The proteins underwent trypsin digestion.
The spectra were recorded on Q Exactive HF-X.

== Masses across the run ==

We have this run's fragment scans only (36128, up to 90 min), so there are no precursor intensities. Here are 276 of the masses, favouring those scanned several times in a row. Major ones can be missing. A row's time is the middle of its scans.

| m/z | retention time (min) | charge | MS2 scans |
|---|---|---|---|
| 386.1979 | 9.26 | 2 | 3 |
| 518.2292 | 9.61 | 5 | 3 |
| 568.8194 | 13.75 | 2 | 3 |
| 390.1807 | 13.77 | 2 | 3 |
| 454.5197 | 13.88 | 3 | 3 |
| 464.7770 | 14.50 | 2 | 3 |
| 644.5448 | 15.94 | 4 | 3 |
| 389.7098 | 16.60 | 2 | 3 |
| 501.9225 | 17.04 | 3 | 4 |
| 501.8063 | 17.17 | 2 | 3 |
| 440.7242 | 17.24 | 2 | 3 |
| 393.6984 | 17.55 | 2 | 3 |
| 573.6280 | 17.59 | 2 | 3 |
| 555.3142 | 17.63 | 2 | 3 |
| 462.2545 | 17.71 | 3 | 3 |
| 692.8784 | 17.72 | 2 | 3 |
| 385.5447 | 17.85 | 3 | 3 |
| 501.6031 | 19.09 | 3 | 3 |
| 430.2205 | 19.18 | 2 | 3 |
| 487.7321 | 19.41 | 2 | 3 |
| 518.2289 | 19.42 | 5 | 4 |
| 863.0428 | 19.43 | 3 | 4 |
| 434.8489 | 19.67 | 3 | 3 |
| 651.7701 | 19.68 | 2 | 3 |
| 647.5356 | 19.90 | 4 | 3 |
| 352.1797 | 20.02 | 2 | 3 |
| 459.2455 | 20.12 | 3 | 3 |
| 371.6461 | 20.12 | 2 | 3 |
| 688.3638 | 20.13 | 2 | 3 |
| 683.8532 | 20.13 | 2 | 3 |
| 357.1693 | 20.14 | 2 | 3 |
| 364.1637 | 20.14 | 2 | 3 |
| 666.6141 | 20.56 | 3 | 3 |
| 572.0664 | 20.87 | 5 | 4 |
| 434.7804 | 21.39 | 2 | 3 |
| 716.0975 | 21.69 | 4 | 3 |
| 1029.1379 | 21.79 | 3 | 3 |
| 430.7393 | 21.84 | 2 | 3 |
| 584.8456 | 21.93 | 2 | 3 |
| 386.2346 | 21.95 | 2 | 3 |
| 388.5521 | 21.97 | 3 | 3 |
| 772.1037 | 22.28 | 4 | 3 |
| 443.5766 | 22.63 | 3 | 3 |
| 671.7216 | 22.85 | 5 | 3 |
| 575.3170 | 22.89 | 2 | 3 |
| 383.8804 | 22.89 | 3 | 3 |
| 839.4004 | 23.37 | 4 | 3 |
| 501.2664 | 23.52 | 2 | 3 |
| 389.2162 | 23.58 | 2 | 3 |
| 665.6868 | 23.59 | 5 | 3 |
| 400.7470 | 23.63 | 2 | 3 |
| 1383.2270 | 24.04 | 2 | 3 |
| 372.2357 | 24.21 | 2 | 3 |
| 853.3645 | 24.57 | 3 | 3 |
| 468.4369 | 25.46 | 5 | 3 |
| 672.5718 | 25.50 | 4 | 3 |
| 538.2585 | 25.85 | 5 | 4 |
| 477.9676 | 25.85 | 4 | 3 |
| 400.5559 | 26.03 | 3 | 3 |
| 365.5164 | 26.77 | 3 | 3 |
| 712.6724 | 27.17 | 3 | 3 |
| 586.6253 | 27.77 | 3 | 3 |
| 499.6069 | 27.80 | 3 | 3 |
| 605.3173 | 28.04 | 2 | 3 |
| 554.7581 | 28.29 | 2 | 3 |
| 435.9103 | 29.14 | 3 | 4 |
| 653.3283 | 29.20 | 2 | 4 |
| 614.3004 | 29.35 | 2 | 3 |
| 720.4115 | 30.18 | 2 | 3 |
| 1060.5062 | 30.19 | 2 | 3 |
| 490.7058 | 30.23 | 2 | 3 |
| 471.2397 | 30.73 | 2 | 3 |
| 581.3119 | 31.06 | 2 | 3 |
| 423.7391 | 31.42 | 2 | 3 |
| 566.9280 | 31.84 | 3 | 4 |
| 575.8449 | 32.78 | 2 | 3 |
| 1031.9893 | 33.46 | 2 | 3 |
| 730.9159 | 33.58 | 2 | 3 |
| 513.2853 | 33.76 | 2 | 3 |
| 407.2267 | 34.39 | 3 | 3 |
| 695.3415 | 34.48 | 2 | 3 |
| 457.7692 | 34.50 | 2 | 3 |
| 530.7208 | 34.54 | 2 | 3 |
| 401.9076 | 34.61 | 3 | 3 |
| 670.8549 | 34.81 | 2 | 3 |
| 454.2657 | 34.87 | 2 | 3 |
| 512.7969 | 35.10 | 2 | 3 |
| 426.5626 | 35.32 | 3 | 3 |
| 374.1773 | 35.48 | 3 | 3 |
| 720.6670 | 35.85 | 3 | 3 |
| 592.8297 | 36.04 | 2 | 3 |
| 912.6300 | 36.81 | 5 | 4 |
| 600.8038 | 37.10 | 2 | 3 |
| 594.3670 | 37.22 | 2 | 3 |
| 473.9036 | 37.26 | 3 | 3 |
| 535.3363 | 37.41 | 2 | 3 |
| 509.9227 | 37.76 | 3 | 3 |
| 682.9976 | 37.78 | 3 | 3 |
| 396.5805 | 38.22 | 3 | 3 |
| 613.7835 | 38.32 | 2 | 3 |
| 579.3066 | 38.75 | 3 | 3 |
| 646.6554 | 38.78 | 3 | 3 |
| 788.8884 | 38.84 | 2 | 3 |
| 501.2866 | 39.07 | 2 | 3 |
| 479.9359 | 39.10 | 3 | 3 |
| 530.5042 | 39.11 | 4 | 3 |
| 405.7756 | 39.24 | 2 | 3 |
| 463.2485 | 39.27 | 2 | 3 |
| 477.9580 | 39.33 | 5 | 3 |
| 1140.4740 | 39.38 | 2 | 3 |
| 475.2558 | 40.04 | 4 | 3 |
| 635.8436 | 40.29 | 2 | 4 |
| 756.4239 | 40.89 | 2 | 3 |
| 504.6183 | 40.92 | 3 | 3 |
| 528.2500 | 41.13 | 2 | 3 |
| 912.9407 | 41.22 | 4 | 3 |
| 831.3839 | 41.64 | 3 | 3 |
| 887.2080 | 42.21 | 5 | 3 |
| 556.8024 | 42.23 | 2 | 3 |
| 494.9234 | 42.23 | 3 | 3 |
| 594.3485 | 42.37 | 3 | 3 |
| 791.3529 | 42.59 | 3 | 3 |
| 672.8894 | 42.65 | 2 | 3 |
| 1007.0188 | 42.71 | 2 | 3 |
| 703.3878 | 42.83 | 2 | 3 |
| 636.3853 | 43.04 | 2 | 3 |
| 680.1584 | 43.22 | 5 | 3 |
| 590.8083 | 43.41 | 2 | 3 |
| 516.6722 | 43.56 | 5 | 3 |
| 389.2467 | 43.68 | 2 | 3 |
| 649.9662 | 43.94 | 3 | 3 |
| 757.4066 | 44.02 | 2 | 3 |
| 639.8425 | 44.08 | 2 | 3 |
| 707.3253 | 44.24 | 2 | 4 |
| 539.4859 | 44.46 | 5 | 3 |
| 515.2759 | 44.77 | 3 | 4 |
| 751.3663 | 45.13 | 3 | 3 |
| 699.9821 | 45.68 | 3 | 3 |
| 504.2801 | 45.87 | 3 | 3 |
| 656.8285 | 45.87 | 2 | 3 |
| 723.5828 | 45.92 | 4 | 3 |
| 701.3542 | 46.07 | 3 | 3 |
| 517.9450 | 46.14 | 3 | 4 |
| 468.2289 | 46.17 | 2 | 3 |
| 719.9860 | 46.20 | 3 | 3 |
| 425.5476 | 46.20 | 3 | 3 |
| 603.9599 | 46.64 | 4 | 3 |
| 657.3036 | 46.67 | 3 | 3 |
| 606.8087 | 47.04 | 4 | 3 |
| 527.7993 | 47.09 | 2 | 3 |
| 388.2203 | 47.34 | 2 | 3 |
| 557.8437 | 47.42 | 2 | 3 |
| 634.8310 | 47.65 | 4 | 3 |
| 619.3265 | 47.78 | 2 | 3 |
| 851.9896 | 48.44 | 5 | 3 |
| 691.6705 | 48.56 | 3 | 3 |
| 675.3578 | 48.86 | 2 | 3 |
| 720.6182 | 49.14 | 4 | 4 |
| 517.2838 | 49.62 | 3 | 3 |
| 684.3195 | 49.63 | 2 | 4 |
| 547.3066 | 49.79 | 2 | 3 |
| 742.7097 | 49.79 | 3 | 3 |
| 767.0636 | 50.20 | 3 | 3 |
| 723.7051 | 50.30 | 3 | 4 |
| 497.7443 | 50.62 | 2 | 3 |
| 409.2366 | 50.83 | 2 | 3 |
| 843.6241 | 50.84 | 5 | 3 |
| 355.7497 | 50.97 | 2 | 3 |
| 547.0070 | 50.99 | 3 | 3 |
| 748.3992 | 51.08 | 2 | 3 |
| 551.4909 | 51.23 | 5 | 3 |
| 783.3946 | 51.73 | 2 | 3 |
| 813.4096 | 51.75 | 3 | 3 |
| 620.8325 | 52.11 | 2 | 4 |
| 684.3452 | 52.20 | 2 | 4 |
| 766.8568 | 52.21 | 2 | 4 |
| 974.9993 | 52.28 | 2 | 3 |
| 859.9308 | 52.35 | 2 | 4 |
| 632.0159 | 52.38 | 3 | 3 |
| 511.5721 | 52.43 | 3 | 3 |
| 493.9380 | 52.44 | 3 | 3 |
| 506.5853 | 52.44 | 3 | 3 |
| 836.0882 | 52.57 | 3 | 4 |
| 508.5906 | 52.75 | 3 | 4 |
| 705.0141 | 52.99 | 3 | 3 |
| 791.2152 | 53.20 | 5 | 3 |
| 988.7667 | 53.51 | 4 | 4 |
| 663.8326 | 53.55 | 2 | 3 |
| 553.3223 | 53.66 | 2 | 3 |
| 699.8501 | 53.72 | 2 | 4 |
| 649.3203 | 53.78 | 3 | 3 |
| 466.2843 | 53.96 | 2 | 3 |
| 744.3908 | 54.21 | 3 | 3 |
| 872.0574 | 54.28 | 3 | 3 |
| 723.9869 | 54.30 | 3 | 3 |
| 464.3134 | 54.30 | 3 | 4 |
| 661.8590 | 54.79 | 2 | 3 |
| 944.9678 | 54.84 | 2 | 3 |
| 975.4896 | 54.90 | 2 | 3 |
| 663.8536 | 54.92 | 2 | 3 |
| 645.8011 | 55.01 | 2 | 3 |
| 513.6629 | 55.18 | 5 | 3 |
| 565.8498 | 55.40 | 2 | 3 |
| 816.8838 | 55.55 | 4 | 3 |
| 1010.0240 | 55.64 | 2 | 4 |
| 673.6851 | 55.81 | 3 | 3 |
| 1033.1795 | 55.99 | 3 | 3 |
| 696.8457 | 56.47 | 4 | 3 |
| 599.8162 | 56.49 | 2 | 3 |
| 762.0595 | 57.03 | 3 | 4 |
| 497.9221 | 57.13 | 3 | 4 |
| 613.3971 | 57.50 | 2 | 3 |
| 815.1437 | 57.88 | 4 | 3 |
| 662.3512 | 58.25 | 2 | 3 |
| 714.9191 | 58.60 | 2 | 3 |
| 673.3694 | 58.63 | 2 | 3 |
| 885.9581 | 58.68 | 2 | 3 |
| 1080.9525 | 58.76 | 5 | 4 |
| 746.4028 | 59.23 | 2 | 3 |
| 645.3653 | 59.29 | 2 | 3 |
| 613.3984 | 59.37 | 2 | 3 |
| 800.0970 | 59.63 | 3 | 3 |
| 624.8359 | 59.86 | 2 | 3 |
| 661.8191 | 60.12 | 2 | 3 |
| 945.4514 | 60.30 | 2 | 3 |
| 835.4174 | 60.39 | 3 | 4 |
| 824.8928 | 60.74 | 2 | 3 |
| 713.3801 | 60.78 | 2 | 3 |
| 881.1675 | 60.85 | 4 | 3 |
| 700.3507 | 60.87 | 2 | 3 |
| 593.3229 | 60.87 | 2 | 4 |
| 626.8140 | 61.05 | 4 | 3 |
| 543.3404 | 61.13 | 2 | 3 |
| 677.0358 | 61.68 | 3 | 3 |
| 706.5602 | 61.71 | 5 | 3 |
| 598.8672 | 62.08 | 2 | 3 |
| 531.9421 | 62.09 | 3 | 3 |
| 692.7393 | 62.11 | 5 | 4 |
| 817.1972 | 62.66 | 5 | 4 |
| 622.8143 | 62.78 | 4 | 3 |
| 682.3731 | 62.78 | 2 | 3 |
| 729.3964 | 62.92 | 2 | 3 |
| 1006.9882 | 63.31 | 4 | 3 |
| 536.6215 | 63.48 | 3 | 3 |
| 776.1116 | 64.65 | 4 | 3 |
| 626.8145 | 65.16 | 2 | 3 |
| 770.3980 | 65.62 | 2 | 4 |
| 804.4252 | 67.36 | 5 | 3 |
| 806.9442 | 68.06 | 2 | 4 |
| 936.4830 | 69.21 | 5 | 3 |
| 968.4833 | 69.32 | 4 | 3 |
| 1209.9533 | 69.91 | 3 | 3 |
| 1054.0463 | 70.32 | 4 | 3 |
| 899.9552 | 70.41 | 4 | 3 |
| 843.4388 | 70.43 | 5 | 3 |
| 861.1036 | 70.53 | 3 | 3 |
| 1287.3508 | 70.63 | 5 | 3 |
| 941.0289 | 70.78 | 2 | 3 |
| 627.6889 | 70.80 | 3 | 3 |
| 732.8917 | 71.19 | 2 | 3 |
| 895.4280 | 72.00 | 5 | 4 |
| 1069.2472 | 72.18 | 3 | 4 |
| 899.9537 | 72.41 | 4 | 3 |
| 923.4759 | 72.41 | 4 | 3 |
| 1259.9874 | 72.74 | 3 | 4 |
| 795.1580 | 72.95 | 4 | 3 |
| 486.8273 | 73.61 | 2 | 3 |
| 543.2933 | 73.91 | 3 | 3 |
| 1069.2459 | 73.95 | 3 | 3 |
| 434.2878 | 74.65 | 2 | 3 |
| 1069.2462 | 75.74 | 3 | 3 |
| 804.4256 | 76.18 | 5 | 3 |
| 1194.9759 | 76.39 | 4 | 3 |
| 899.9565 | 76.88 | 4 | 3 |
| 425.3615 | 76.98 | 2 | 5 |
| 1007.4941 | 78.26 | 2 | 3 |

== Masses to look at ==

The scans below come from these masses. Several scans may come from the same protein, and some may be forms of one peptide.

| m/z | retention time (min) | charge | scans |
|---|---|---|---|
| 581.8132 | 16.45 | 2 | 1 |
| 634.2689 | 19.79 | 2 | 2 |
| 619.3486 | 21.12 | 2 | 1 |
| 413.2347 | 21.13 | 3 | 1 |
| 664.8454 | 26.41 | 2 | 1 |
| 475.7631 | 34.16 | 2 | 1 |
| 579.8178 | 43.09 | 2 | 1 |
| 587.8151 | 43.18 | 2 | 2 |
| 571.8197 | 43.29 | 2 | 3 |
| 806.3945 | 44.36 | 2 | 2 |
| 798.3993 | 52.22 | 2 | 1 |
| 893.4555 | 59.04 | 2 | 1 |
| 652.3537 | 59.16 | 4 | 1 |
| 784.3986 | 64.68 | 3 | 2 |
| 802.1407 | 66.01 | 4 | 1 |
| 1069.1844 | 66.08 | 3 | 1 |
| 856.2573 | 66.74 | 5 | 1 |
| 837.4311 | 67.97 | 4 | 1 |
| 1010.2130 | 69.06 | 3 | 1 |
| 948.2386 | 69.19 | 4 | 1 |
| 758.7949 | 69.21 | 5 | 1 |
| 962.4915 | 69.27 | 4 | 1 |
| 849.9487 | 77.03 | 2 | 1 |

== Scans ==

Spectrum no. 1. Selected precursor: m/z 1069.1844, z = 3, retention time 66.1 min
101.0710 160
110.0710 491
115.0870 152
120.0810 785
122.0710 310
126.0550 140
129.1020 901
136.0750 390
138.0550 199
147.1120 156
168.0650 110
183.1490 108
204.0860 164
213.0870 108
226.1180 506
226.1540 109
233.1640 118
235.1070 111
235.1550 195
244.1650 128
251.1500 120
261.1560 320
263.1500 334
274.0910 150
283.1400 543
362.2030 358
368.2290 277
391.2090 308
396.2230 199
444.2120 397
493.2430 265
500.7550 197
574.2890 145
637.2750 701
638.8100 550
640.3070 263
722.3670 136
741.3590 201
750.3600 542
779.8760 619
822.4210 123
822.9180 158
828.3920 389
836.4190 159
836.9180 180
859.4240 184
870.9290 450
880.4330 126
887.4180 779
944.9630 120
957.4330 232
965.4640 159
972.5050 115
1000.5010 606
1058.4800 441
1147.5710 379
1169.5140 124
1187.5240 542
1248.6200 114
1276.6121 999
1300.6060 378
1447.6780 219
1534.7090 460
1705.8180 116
Proposed peptides:
* HLQMDIHIFEPHGISFLETESTFMTNK via the M+3 peak, 70%
* HLQ[Deamidated]MDIHIFEPHGISFLETESTFMTNK via the M+2 peak, 30%
The 1 Da shift has two readings: isotope or deamidation.
Peak labels (best match): {"101.07": "immonium Q", "110.07": "immonium H", "120.08": "immonium F", "129.10": "y1-H2O", "147.11": "y1", "251.15": "b2", "261.16": "y2", "362.20": "y3", "493.24": "y4", "640.31": "y5", "741.36": "y6", "828.39": "y7", "957.43": "y8", "1058.48": "y9", "1169.51": "y10-H2O", "1187.52": "y10", "1300.61": "y11", "1447.68": "y12", "1534.71": "y13"}

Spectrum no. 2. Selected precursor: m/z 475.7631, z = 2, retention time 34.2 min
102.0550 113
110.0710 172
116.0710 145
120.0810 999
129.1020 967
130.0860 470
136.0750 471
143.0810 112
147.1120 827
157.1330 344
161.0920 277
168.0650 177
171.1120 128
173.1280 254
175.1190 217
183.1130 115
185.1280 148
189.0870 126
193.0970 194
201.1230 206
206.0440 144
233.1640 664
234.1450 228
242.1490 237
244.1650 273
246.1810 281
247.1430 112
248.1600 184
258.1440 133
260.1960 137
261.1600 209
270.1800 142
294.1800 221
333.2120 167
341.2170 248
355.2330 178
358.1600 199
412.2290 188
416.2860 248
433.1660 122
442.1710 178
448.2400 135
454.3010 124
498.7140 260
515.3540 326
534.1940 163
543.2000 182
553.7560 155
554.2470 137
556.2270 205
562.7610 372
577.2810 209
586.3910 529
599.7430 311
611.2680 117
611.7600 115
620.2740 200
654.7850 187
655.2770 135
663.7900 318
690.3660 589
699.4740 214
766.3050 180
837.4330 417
Proposed peptides:
* IFLEDVSK, 99%
Peak labels: {"102.06": "immonium E", "120.08": "immonium F", "129.10": "y1-H2O", "130.09": "y1-NH3", "147.11": "y1", "233.16": "a2", "234.15": "y2", "261.16": "b2", "333.21": "y3", "358.16": "internal LED", "448.24": "y4", "577.28": "y5", "690.37": "y6", "837.43": "y7"}

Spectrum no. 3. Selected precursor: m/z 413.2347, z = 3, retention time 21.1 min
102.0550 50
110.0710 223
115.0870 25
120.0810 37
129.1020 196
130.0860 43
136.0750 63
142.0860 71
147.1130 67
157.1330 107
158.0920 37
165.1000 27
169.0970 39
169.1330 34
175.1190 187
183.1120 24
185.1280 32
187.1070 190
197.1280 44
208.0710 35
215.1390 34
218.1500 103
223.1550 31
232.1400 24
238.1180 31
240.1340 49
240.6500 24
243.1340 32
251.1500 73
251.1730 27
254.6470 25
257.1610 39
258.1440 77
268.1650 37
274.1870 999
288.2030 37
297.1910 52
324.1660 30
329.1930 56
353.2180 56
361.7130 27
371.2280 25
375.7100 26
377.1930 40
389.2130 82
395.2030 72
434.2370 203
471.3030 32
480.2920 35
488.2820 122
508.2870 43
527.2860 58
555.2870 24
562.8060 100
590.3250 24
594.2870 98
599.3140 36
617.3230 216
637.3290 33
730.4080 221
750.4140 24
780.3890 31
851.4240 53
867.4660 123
Proposed peptides:
* LAK[Carboxymethyl]HLEVDVR, 75%
* something unlisted, 25%
Peak labels: {"102.06": "immonium E", "110.07": "immonium H", "157.13": "a2", "158.09": "y1-NH3", "175.12": "y1", "185.13": "b2", "215.14": "internal LE-CO", "223.16": "internal HL-CO", "243.13": "internal LE", "251.15": "internal HL", "254.65": "b4^2", "257.16": "y2-NH3", "258.14": "internal AK[Carboxymethyl]", "274.19": "y2", "324.17": "internal K[Carboxymethyl]H", "353.22": "b3-H2O", "371.23": "b3", "375.71": "b6^2", "389.21": "y3", "395.20": "internal AK[Carboxymethyl]H", "434.24": "y7^2", "480.29": "a4", "488.28": "y4", "508.29": "b4", "527.29": "y8^2", "562.81": "y9^2", "599.31": "y5-H2O", "617.32": "y5", "730.41": "y6", "750.41": "b6", "867.47": "y7"}

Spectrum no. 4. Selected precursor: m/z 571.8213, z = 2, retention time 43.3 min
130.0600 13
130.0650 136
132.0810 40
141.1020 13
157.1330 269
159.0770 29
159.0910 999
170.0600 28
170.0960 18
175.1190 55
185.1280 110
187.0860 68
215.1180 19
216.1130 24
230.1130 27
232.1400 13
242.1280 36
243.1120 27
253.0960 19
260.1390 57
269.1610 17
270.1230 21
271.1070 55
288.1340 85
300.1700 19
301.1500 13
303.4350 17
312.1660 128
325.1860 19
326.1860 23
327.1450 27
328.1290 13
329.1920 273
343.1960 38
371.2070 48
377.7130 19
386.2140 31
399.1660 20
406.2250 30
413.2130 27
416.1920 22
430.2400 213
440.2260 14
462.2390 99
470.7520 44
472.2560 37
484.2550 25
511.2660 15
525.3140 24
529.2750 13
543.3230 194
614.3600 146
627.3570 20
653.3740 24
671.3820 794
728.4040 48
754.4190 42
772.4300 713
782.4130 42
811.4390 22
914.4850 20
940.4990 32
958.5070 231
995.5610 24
Proposed peptides:
* ALWTGALTPGR, 99%
Peak labels: {"157.13": "a2", "159.08": "internal TG", "159.09": "immonium W", "175.12": "y1", "185.13": "b2", "230.11": "internal TGA", "232.14": "y2", "260.14": "internal WT-CO", "270.12": "internal WT-H2O", "288.13": "internal WT", "300.17": "internal LW", "312.17": "y3-NH3", "329.19": "y3", "343.20": "internal TGAL", "371.21": "b3", "377.71": "y8-H2O^2", "413.21": "y4-NH3", "416.19": "internal WTGA", "430.24": "y4", "470.75": "y9-H2O^2", "472.26": "b4", "511.27": "b5-H2O", "525.31": "y5-H2O", "529.28": "b5", "543.32": "y5", "614.36": "y6", "653.37": "y7-H2O", "671.38": "y7", "754.42": "y8-H2O", "772.43": "y8", "940.50": "y9-H2O", "958.51": "y9"}

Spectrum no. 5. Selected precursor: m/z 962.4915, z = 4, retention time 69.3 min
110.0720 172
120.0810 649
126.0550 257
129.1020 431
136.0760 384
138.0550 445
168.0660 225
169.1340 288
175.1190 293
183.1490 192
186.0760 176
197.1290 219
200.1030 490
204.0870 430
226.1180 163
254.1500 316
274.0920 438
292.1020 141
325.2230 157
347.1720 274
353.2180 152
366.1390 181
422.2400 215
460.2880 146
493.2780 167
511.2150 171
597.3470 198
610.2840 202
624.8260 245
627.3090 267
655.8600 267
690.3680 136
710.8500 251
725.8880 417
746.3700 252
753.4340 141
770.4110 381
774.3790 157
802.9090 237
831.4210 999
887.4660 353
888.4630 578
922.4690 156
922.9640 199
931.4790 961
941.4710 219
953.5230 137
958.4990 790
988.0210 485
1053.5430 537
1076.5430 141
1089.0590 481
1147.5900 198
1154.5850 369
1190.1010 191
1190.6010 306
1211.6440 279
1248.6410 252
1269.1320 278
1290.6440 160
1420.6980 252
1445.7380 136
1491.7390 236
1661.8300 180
Proposed peptides:
* VGAADNVFLAPVGVSAAMAMLSLGLAGDTH[Carbamidomethyl]QEVHTALR, 65%
* something unlisted, 35%
Peak labels: {"110.07": "immonium H", "120.08": "immonium F", "129.10": "a2", "169.13": "internal PV-CO", "175.12": "y1", "197.13": "internal PV", "200.10": "internal GAA", "254.15": "internal PVG", "353.22": "internal PVGV", "460.29": "y4", "511.22": "b6-NH3", "597.35": "y5", "610.28": "b7-NH3", "624.83": "y10^2", "627.31": "b7", "710.85": "y12^2", "746.37": "y13^2", "774.38": "b8", "802.91": "y14^2", "831.42": "y15^2", "887.47": "b9", "922.47": "y17-H2O^2", "922.96": "y17-NH3^2", "931.48": "y17^2", "941.47": "b10-NH3", "953.52": "y8", "958.50": "b10", "988.02": "y18^2", "1053.54": "y19^2", "1089.06": "y20^2", "1147.59": "y9", "1154.59": "y21^2", "1190.10": "y22^2", "1190.60": "y22^2 M+1", "1211.64": "b13", "1248.64": "y10", "1269.13": "y24^2", "1420.70": "y12", "1491.74": "y13", "1661.83": "y15"}

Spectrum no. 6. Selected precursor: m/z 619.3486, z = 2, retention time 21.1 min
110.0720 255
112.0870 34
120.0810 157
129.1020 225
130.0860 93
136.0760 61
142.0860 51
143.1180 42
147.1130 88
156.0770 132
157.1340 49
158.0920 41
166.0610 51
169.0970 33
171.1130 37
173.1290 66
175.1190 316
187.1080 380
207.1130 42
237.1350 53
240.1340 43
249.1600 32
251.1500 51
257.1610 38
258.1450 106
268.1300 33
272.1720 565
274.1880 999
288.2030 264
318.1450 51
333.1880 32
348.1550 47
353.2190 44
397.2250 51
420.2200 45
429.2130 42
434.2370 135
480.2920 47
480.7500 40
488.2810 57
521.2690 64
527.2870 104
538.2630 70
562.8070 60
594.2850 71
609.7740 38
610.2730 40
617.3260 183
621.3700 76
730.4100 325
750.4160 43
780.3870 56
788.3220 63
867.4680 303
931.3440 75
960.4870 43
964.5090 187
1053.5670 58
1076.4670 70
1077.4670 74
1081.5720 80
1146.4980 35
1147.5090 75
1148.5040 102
Proposed peptides:
* LAK[Carboxymethyl]HLEVDVR, 75%
* something unlisted, 25%
Peak labels: {"110.07": "immonium H", "112.09": "immonium R-NH3", "157.13": "a2", "158.09": "y1-NH3", "175.12": "y1", "251.15": "internal HL", "257.16": "y2-NH3", "258.15": "internal AK[Carboxymethyl]", "274.19": "y2", "353.22": "b3-H2O", "434.24": "y7^2", "488.28": "y4", "527.29": "y8^2", "562.81": "y9^2", "617.33": "y5", "621.37": "b5", "730.41": "y6", "750.42": "b6", "867.47": "y7", "964.51": "b8", "1053.57": "y8"}

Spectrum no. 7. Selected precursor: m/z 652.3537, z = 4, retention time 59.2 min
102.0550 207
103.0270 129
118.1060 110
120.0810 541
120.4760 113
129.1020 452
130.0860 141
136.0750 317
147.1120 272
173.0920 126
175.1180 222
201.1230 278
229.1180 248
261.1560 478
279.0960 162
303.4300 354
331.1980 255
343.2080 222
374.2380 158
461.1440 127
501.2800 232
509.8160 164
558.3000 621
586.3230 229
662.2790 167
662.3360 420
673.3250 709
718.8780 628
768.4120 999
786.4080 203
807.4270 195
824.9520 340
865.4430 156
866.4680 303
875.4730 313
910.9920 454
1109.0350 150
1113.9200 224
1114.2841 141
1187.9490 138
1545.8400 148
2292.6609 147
Proposed peptides:
* ALDREREPDLQLVLTALDGGTPAR, 90%
Peak labels: {"102.06": "immonium E", "173.09": "internal TA", "175.12": "y1", "201.12": "internal LD-CO", "229.12": "internal LD", "343.21": "y3", "501.28": "y5", "558.30": "y6", "662.34": "b11^2", "673.33": "y7", "718.88": "b12^2", "768.41": "b13^2", "786.41": "y8", "824.95": "b14^2", "866.47": "b15-H2O^2", "875.47": "b15^2", "910.99": "b16^2"}

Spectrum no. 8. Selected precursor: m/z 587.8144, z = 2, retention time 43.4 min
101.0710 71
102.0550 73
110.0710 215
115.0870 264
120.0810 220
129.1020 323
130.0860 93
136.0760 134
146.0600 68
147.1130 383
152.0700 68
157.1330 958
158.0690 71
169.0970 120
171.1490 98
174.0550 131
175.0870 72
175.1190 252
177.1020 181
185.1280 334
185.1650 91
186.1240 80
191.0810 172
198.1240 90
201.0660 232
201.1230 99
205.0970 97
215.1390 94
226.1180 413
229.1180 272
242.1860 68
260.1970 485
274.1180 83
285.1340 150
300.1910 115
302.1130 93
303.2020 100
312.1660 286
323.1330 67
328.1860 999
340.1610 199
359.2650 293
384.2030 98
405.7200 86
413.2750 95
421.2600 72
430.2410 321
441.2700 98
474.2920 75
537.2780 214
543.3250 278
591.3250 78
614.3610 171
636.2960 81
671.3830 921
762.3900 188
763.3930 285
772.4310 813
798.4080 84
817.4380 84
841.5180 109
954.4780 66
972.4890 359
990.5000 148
Against scan 4, the neutral mass is about 31.99 Da heavier. The peaks in common include scan 4's b2, y1, y4, y5, y6, y7 and y8. Shifted by that mass: that scan's y9 to 990.50.
Proposed peptides:
* ALW[Dioxidation]TGALTPGR, 90%
Peak labels: {"157.13": "a2", "175.12": "y1", "185.13": "b2", "312.17": "y3-NH3", "430.24": "y4", "543.33": "y5", "614.36": "y6", "671.38": "y7", "772.43": "y8", "972.49": "y9-H2O", "990.50": "y9"}

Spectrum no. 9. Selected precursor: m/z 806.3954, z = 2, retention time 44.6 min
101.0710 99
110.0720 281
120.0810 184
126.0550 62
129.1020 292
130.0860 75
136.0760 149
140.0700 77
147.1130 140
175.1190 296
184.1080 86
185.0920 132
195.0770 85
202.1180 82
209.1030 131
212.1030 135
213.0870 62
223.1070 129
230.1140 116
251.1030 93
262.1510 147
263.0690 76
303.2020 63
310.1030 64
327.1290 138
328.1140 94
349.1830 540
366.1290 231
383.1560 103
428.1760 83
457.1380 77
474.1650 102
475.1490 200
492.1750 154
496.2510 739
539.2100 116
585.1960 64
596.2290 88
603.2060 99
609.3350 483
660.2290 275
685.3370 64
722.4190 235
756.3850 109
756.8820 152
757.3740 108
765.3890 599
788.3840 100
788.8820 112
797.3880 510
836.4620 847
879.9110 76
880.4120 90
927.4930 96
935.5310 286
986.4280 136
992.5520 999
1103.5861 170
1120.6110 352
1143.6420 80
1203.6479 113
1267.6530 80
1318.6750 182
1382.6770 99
Proposed peptides:
* QTDM[Oxidation]QGVNLLFSSR, 99%
Peak labels: {"101.07": "a1", "120.08": "immonium F", "175.12": "y1", "202.12": "a2", "212.10": "b2-H2O", "213.09": "b2-NH3", "230.11": "b2", "262.15": "y2", "263.07": "internal DM[Oxidation]", "327.13": "b3-H2O", "328.11": "b3-NH3", "349.18": "y3", "428.18": "b4-CH4SO", "474.17": "b4-H2O", "475.15": "b4-NH3", "492.18": "b4", "496.25": "y4", "603.21": "b5-NH3", "609.34": "y5", "660.23": "b6-NH3", "722.42": "y6", "797.39": "parent-H2O^2", "836.46": "y7", "935.53": "y8", "986.43": "b9-NH3", "992.55": "y9", "1103.59": "y10-NH3", "1120.61": "y10", "1203.65": "y11-CH4SO", "1267.65": "y11", "1318.68": "y12-CH4SO", "1382.68": "y12"}

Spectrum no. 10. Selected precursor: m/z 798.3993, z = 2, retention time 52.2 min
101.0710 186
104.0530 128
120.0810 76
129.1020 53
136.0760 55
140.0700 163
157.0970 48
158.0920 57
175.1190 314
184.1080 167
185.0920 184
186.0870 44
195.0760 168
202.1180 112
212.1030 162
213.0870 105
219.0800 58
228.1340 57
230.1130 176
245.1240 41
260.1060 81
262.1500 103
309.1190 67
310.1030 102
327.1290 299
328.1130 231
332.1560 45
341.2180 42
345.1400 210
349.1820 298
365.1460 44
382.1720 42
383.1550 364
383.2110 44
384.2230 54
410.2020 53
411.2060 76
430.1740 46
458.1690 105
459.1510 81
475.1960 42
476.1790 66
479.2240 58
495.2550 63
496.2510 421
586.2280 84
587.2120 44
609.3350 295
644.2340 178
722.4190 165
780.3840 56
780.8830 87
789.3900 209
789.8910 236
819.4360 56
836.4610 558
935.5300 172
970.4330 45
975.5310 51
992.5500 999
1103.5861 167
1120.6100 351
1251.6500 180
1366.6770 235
Compared with scan 9, this peptide measures about 15.99 Da lighter. Recurring here: scan 9's y3, y4, y5, y6, y7, y8, y9 and y10. Shifted by that mass: that scan's b4 to 476.18, y11 to 1251.65, y12 to 1366.68.
Proposed peptides:
* QTDMQGVNLLFSSR, 99%
Peak labels: {"101.07": "a1", "104.05": "immonium M", "120.08": "immonium F", "129.10": "internal GV-CO", "157.10": "internal GV", "158.09": "y1-NH3", "175.12": "y1", "186.09": "internal QG", "202.12": "a2", "212.10": "b2-H2O", "213.09": "b2-NH3", "228.13": "internal NL", "230.11": "b2", "245.12": "y2-NH3", "260.11": "internal MQ", "262.15": "y2", "327.13": "b3-H2O", "328.11": "b3-NH3", "332.16": "y3-NH3", "341.22": "internal NLL", "345.14": "b3", "349.18": "y3", "384.22": "internal GVNL", "458.17": "b4-H2O", "459.15": "b4-NH3", "476.18": "b4", "479.22": "y4-NH3", "496.25": "y4", "586.23": "b5-H2O", "587.21": "b5-NH3", "609.34": "y5", "644.23": "b6-NH3", "722.42": "y6", "789.39": "parent-H2O^2", "789.89": "parent-H2O^2 M+1", "819.44": "y7-NH3", "836.46": "y7", "935.53": "y8", "970.43": "b9-NH3", "975.53": "y9-NH3", "992.55": "y9", "1103.59": "y10-NH3", "1120.61": "y10", "1251.65": "y11", "1366.68": "y12"}

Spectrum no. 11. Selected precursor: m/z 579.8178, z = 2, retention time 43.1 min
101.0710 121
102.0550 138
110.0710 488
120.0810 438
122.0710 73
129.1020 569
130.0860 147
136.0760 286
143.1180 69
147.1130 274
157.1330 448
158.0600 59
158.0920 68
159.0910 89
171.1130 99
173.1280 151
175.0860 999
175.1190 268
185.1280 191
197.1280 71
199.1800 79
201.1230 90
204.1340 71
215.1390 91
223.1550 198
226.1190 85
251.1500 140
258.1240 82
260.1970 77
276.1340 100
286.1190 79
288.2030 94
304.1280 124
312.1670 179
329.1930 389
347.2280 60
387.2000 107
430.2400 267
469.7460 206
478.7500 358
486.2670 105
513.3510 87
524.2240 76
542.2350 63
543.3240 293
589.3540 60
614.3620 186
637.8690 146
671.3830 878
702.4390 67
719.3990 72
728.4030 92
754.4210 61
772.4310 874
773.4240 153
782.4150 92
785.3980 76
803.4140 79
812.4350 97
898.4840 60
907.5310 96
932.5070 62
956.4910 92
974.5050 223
Relative to scan 4, the neutral mass is about 15.99 Da heavier. Recurring here: that scan's b2, y1, y3, y4, y5, y6, y7 and y8. Shifted by that mass: scan 4's b3 to 387.20, y9 to 974.51.
Proposed peptides:
* ALW[Oxidation]TGALTPGR, 90%
Peak labels: {"157.13": "a2", "158.09": "y1-NH3", "159.09": "immonium W", "175.12": "y1", "185.13": "b2", "197.13": "internal LT-H2O", "215.14": "internal LT", "276.13": "internal W[Oxidation]T-CO", "286.12": "internal W[Oxidation]T-H2O", "304.13": "internal W[Oxidation]T", "312.17": "y3-NH3", "329.19": "y3", "387.20": "b3", "430.24": "y4", "478.75": "y9-H2O^2", "543.32": "y5", "614.36": "y6", "671.38": "y7", "754.42": "y8-H2O", "772.43": "y8", "812.44": "b8-H2O", "956.49": "y9-H2O", "974.51": "y9"}

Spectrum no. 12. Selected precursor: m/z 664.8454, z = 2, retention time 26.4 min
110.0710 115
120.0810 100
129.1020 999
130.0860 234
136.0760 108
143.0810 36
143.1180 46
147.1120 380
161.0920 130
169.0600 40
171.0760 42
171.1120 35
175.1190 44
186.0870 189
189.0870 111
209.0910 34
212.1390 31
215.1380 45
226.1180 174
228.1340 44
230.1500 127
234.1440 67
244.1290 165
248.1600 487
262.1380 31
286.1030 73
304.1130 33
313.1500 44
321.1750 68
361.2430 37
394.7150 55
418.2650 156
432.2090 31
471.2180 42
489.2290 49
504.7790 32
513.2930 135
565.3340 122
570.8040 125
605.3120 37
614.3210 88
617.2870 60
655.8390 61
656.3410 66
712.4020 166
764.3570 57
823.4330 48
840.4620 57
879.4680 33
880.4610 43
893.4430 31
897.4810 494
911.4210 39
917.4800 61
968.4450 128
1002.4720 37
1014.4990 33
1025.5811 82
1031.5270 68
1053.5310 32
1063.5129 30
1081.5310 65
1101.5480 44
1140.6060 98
Proposed peptides:
* TSDKGQFFGITK, 99%
Peak labels: {"120.08": "immonium F", "129.10": "y1-H2O", "130.09": "y1-NH3", "143.12": "internal GI-CO", "147.11": "y1", "161.09": "a2", "171.08": "b2-H2O", "171.11": "internal GI", "186.09": "internal GQ", "189.09": "b2", "215.14": "internal IT", "230.15": "y2-H2O", "244.13": "internal DK", "248.16": "y2", "286.10": "b3-H2O", "304.11": "b3", "361.24": "y3", "418.27": "y4", "432.21": "b4", "471.22": "b5-H2O", "489.23": "b5", "504.78": "y9-NH3^2", "513.29": "y9^2", "565.33": "y5", "570.80": "y10^2", "605.31": "y11-H2O^2", "614.32": "y11^2", "617.29": "b6", "655.84": "parent-H2O^2", "656.34": "parent-H2O^2 M+1", "712.40": "y6", "764.36": "b7", "823.43": "y7-NH3", "840.46": "y7", "879.47": "y8-H2O", "880.46": "y8-NH3", "897.48": "y8", "911.42": "b8", "968.45": "b9", "1025.58": "y9", "1053.53": "a10", "1063.51": "b10-H2O", "1081.53": "b10", "1140.61": "y10"}

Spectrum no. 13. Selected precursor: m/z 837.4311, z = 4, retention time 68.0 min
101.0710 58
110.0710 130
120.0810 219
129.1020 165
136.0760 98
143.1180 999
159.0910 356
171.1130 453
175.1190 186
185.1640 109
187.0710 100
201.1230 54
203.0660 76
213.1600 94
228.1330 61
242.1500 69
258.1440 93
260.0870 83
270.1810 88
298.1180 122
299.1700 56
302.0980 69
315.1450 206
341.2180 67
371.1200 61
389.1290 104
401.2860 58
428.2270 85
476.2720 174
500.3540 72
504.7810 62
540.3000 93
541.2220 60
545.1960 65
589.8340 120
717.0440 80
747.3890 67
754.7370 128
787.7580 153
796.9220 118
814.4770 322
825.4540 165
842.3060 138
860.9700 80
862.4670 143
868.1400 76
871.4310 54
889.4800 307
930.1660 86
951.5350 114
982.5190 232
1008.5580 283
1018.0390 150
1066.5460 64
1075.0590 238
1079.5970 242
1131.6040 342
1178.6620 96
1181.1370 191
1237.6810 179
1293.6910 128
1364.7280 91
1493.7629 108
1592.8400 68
Proposed peptides:
* GLSDGEWQLVLNAWGKVEADVAGHGQEVLIR, 99%
Peak labels: {"101.07": "immonium Q", "110.07": "immonium H", "143.12": "a2", "159.09": "immonium W", "171.11": "b2", "175.12": "y1", "185.16": "internal LV-CO", "187.07": "internal GE", "201.12": "internal LS", "203.07": "internal SD", "213.16": "internal LV", "228.13": "internal LN", "242.15": "internal QL", "258.14": "b3", "260.09": "internal SDG", "299.17": "internal LNA", "302.10": "internal DGE", "315.15": "internal WQ", "341.22": "internal QLV", "389.13": "internal SDGE", "401.29": "y3", "428.23": "internal WQL", "476.27": "y8^2", "500.35": "y4", "504.78": "y9^2", "540.30": "y10^2", "541.22": "b6-H2O", "589.83": "y11^2", "717.04": "y20^3", "747.39": "y14^2", "754.74": "y21^3", "787.76": "y22^3", "796.92": "y15^2", "814.48": "y7", "825.45": "y23^3", "860.97": "y16^2", "868.14": "y24^3", "889.48": "y17^2", "930.17": "y25^3", "951.54": "y8", "982.52": "y18^2", "1008.56": "y9", "1018.04": "y19^2", "1066.55": "y20-NH3^2", "1075.06": "y20^2", "1079.60": "y10", "1131.60": "y21^2", "1178.66": "y11", "1181.14": "y22^2", "1237.68": "y23^2", "1293.69": "y12", "1364.73": "y13", "1493.76": "y14", "1592.84": "y15"}

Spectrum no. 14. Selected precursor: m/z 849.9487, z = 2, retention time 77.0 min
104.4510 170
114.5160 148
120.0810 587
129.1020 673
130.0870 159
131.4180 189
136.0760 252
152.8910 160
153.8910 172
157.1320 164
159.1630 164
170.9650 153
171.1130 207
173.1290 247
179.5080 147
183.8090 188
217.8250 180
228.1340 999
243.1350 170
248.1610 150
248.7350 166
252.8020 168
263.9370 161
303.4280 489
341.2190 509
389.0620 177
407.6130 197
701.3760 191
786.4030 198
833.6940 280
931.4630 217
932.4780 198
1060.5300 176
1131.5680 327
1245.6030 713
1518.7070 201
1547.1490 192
Proposed peptides:
* LNLLNAQ[Deamidated]FAFDLYR, 85%
* something unlisted, 15%
Peak labels: {"120.08": "immonium F", "136.08": "immonium Y", "228.13": "b2", "341.22": "b3", "931.46": "y7", "1060.53": "y8", "1131.57": "y9", "1245.60": "y10"}

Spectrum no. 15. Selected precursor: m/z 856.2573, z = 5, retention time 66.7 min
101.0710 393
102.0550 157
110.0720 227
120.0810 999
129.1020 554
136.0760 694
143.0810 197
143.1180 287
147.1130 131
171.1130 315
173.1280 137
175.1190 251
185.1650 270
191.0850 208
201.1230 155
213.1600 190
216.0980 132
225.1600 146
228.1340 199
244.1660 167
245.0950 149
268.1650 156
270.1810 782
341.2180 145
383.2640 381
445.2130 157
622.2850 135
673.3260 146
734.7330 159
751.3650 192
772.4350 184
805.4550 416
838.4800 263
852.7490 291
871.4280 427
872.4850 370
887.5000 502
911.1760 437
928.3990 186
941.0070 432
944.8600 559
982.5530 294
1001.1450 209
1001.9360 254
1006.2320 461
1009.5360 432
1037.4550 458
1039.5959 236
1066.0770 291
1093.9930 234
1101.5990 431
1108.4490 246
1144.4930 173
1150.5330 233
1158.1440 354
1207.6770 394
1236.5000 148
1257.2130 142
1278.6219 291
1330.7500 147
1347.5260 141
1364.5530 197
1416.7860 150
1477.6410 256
Proposed peptides:
* SMQGGLVGSDETVALTAFVVIALHHGLAVFPEKNSEQLRR, 90%
Peak labels: {"101.07": "immonium Q", "102.06": "immonium E", "110.07": "immonium H", "120.08": "immonium F", "143.12": "internal GL-CO", "171.11": "internal GL", "173.13": "internal TV-CO", "175.12": "y1", "185.17": "internal LV-CO", "191.09": "a2", "201.12": "internal TV", "213.16": "internal LV", "228.13": "internal GGL", "270.18": "internal GLV", "341.22": "internal GLAV", "383.26": "internal VVIA", "673.33": "b7", "734.73": "y19^3", "772.44": "y20^3", "805.46": "y21^3", "838.48": "y22^3", "872.49": "y15^2", "887.50": "y23^3", "911.18": "y24^3", "941.01": "y16^2", "944.86": "y25^3", "982.55": "y26^3", "1006.23": "y27^3", "1009.54": "y17^2", "1066.08": "y18^2", "1101.60": "y19^2", "1144.49": "b12-H2O", "1158.14": "y20^2", "1207.68": "y21^2", "1257.21": "y22^2", "1330.75": "y23^2", "1416.79": "y25^2"}

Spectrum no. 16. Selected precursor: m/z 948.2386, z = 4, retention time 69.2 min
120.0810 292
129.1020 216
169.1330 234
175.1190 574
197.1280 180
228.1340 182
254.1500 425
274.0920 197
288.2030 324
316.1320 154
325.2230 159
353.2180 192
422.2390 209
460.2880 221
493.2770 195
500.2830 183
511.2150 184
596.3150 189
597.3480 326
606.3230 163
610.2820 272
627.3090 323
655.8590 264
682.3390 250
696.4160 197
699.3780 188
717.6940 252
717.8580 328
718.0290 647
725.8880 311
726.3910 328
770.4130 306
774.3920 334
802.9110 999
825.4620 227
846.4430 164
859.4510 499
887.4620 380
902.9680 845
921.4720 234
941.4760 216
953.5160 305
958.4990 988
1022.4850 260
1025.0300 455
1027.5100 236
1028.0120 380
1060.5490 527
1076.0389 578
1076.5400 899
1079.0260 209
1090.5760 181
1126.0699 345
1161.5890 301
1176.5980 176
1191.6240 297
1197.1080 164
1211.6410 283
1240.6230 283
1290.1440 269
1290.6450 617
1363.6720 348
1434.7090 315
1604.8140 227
Proposed peptides:
* VGAADNVFLAPVGVSAAMAMLSLGLAGDTHQEVHTALR, 99%
Peak labels: {"120.08": "immonium F", "129.10": "a2", "169.13": "internal PV-CO", "175.12": "y1", "197.13": "internal PV", "228.13": "b3", "254.15": "internal PVG", "288.20": "y2", "353.22": "internal PVGV", "460.29": "y4", "511.22": "b6-NH3", "596.32": "y10^2", "597.35": "y5", "610.28": "b7-NH3", "627.31": "b7", "682.34": "y12^2", "696.42": "y6", "717.86": "y13^2", "802.91": "y15^2", "825.46": "y7", "859.45": "y16^2", "887.46": "b9", "902.97": "y17^2", "941.48": "b10-NH3", "953.52": "y8", "958.50": "b10", "1025.03": "y19^2", "1060.55": "y20^2", "1090.58": "y9", "1126.07": "y21^2", "1161.59": "y22^2", "1191.62": "y10", "1197.11": "y23^2", "1211.64": "b13", "1240.62": "y24^2", "1363.67": "y12", "1434.71": "y13", "1604.81": "y15"}

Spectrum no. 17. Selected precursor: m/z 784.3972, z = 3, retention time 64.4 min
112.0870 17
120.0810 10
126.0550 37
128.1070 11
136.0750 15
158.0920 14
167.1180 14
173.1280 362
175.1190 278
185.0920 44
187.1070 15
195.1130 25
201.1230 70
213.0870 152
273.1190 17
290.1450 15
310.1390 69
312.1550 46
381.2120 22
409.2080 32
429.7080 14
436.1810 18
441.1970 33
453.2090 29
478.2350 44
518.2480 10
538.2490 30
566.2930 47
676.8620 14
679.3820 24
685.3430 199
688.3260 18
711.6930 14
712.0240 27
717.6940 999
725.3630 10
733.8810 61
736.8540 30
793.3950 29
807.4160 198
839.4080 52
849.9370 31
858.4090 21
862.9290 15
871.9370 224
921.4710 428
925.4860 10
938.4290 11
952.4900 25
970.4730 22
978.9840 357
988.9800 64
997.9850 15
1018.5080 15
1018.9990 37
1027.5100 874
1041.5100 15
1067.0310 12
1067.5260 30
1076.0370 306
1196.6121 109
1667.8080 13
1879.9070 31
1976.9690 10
Proposed peptides: not identified

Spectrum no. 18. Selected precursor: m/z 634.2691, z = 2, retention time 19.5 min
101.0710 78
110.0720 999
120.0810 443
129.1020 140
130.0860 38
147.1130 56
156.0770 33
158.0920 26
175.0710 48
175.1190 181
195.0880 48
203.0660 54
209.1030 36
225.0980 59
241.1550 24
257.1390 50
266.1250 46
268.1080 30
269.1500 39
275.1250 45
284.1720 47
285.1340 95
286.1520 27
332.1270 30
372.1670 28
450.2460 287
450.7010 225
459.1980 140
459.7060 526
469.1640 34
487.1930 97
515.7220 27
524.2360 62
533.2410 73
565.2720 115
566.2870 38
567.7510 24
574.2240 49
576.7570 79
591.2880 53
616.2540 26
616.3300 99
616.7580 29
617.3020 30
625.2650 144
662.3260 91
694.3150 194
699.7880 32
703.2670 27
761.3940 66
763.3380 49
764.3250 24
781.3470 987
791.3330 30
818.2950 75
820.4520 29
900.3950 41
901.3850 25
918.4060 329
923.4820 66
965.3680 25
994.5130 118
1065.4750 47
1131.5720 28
Proposed peptides:
* DSFHSEDFQR, 99%
Peak labels: {"101.07": "immonium Q", "110.07": "immonium H", "120.08": "immonium F", "158.09": "y1-NH3", "175.07": "a2", "175.12": "y1", "203.07": "b2", "225.10": "internal HS", "257.14": "internal FH-CO", "285.13": "internal FH", "286.15": "y2-NH3", "332.13": "b3-H2O", "372.17": "internal SFH", "450.25": "y3", "450.70": "y7-H2O^2", "459.20": "a4", "459.71": "y7^2", "469.16": "internal HSED", "487.19": "b4", "524.24": "y8-H2O^2", "533.24": "y8^2", "565.27": "y4", "567.75": "y9-H2O^2", "574.22": "b5", "576.76": "y9^2", "625.27": "parent-H2O^2", "694.32": "y5", "703.27": "b6", "763.34": "y6-H2O", "764.33": "y6-NH3", "781.35": "y6", "818.30": "b7", "900.40": "y7-H2O", "901.39": "y7-NH3", "918.41": "y7", "965.37": "b8", "1065.48": "y8"}

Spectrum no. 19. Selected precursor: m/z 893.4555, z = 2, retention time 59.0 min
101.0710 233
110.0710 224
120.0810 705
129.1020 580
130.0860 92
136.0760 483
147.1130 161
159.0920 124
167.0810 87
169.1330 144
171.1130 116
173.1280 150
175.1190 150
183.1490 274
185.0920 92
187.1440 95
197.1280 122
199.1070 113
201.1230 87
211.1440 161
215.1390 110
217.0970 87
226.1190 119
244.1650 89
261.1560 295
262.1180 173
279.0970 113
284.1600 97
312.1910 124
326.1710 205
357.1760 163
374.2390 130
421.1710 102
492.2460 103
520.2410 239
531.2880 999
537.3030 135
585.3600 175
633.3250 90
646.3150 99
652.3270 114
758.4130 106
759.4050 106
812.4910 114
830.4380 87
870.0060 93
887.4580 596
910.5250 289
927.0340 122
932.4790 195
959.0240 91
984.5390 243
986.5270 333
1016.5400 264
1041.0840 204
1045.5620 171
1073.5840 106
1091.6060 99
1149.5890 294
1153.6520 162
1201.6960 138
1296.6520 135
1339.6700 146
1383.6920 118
Proposed peptides:
* STLTSFYVGALDPTASR, 98%
Peak labels: {"120.08": "immonium F", "136.08": "immonium Y", "175.12": "y1", "284.16": "b3-H2O", "326.17": "internal LDP", "357.18": "internal GALD", "531.29": "y5", "646.32": "y6", "759.41": "y7", "830.44": "y8", "887.46": "y9", "986.53": "y10", "1149.59": "y11", "1296.65": "y12", "1383.69": "y13"}

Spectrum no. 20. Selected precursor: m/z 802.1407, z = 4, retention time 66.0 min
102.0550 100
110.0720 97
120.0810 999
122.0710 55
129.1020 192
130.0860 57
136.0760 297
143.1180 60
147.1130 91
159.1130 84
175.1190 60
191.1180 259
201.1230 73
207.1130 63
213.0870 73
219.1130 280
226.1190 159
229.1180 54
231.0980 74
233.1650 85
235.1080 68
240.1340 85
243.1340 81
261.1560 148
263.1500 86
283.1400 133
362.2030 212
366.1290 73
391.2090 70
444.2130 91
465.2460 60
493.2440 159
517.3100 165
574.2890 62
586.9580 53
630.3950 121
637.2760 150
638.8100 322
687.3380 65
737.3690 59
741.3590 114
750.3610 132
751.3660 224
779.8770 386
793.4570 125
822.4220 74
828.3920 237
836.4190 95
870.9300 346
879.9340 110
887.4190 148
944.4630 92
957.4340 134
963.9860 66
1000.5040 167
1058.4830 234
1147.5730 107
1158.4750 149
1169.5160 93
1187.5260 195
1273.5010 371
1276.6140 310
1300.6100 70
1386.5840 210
Proposed peptides:
* HLQMDIHIFEPHGISFLETESTFMTNK via the M+3 peak, 80%
* HLQ[Deamidated]MDIHIFEPHGISFLETESTFMTNK via the M+2 peak, 5%
The 1 Da shift has two readings: isotope or deamidation.
Peak labels (best match): {"102.06": "immonium E", "110.07": "immonium H", "120.08": "immonium F", "129.10": "y1-H2O", "130.09": "y1-NH3", "147.11": "y1", "261.16": "y2", "362.20": "y3", "493.24": "y4", "741.36": "y6", "828.39": "y7", "957.43": "y8", "1058.48": "y9", "1169.52": "y10-H2O", "1187.53": "y10", "1300.61": "y11"}

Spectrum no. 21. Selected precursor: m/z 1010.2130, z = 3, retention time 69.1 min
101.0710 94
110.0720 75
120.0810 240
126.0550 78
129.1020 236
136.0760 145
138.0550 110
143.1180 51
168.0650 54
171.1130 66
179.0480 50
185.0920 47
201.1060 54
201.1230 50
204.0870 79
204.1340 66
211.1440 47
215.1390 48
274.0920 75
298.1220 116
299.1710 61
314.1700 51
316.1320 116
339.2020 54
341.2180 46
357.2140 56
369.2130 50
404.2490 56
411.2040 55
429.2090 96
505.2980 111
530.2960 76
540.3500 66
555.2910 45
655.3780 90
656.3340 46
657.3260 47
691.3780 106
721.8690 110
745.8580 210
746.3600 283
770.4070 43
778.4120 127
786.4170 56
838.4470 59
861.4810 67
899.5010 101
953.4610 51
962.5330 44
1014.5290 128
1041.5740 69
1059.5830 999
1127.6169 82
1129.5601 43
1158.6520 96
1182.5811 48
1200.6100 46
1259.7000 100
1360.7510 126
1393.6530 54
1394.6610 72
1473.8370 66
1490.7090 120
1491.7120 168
Proposed peptides:
* GLQKLDMLDLSNNLLTTVPTGLWTSLGK, 99%
Peak labels: {"101.07": "immonium Q", "129.10": "y1-H2O", "143.12": "a2", "171.11": "b2", "201.12": "internal LS", "204.13": "y2", "215.14": "internal LT", "299.17": "b3", "341.22": "internal NLL", "357.21": "internal KLD", "369.21": "internal PTGL", "404.25": "y4", "429.21": "internal LSNN", "505.30": "y5", "530.30": "y10^2", "540.35": "b5", "555.29": "internal PTGLW", "655.38": "b6", "656.33": "b12-NH3^2", "691.38": "y6", "721.87": "b13^2", "778.41": "b14^2", "786.42": "b7", "861.48": "y8", "899.50": "b8", "962.53": "y9", "1014.53": "b9", "1041.57": "y10-H2O", "1059.58": "y10", "1127.62": "b10", "1158.65": "y11", "1259.70": "y12", "1360.75": "y13", "1473.84": "y14"}

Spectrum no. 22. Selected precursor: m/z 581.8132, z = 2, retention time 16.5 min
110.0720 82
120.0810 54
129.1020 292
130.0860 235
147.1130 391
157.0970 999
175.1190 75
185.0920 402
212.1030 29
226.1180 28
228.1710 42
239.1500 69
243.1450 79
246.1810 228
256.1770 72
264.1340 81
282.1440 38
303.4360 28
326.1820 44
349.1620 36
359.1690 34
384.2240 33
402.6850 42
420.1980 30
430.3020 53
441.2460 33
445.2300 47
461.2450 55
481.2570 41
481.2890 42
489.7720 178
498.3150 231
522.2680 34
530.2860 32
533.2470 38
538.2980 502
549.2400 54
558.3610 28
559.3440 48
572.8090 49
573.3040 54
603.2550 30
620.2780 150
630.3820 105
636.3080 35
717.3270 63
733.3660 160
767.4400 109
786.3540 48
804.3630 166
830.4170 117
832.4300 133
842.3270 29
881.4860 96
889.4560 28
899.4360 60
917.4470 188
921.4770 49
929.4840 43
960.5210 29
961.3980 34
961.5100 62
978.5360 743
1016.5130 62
Proposed peptides:
* SPPNHAEAIVK, 99%
Peak labels: {"110.07": "immonium H", "129.10": "y1-H2O", "130.09": "y1-NH3", "147.11": "y1", "157.10": "a2", "185.09": "b2", "212.10": "internal PN", "228.17": "y2-H2O", "246.18": "y2", "264.13": "b3-H2O", "282.14": "b3", "349.16": "internal PNH", "384.22": "y7^2", "402.69": "b8^2", "420.20": "internal PNHA", "430.30": "y4", "441.25": "y8^2", "481.26": "y9-NH3^2", "489.77": "y9^2", "533.25": "b5", "538.30": "y10^2", "549.24": "internal PNHAE", "559.34": "y5", "572.81": "parent-H2O^2", "573.30": "parent-NH3^2", "620.28": "internal PNHAEA", "630.38": "y6", "767.44": "y7", "786.35": "b8-H2O", "804.36": "b8", "881.49": "y8", "889.46": "a9", "899.44": "b9-H2O", "917.45": "b9", "960.52": "y9-H2O", "961.51": "y9-NH3", "978.54": "y9", "1016.51": "b10"}

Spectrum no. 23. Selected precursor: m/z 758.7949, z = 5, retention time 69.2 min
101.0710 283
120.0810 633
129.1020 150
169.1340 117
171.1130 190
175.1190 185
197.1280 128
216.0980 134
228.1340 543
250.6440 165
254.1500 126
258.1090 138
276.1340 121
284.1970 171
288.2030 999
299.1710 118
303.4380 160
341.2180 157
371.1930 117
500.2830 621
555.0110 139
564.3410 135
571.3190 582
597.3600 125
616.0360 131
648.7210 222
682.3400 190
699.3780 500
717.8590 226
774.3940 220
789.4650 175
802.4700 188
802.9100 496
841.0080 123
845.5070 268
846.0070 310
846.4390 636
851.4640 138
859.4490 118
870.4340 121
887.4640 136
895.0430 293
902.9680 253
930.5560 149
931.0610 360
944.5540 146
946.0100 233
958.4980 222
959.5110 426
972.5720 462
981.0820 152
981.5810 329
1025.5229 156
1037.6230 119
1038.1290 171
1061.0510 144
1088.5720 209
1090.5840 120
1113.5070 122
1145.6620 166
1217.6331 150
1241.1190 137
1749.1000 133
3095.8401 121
The same neutral mass as scan 16, at another charge and at about the same time. Shared peaks include scan 16's y1, y2, y9, y12^2, y13^2, y15^2, y16^2 and y17^2.
Proposed peptides:
* VGAADNVFLAPVGVSAAMAMLSLGLAGDTHQEVHTALR, 90%
Peak labels: {"101.07": "immonium Q", "120.08": "immonium F", "129.10": "a2", "175.12": "y1", "228.13": "b3", "254.15": "internal PVG", "258.11": "internal AAD", "284.20": "internal LGL", "288.20": "y2", "299.17": "b4", "682.34": "y12^2", "717.86": "y13^2", "774.39": "y14^2", "802.91": "y15^2", "859.45": "y16^2", "870.43": "b9-NH3", "887.46": "b9", "902.97": "y17^2", "958.50": "b10", "959.51": "y18^2", "1090.58": "y9"}
Likely interfering peptide: VQLPKLHLKYQLDLVATLSQLGLQELFQAPDLR (5+), giving b3 341.22, y4 500.28, y5 571.32, y6 699.38, y9 1088.57

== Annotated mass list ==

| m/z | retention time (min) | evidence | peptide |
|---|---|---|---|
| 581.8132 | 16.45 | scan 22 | SPPNHAEAIVK |
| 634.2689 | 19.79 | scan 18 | DSFHSEDFQR |
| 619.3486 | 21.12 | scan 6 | LAK[Carboxymethyl]HLEVDVR (uncertain) |
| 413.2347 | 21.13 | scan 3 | LAK[Carboxymethyl]HLEVDVR (uncertain) |
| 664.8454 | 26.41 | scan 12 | TSDKGQFFGITK |
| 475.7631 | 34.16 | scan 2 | IFLEDVSK |
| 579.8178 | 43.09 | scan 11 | ALW[Oxidation]TGALTPGR |
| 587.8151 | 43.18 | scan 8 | ALW[Dioxidation]TGALTPGR |
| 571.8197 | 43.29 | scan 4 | ALWTGALTPGR |
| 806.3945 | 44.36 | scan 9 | QTDM[Oxidation]QGVNLLFSSR |
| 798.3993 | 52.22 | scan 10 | QTDMQGVNLLFSSR |
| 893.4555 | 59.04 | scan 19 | STLTSFYVGALDPTASR |
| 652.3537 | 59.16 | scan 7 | ALDREREPDLQLVLTALDGGTPAR |
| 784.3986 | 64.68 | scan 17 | no label |
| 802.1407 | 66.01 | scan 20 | HLQMDIHIFEPHGISFLETESTFMTNK via the M+3 peak (uncertain) |
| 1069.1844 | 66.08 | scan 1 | HLQMDIHIFEPHGISFLETESTFMTNK via the M+3 peak (uncertain) |
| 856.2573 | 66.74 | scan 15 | SMQGGLVGSDETVALTAFVVIALHHGLAVFPEKNSEQLRR |
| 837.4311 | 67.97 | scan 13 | GLSDGEWQLVLNAWGKVEADVAGHGQEVLIR |
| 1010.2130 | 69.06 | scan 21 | GLQKLDMLDLSNNLLTTVPTGLWTSLGK |
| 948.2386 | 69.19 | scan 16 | VGAADNVFLAPVGVSAAMAMLSLGLAGDTHQEVHTALR |
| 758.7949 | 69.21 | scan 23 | VGAADNVFLAPVGVSAAMAMLSLGLAGDTHQEVHTALR |
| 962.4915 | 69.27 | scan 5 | VGAADNVFLAPVGVSAAMAMLSLGLAGDTH[Carbamidomethyl]QEVHTALR (uncertain) |
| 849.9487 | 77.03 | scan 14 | LNLLNAQ[Deamidated]FAFDLYR |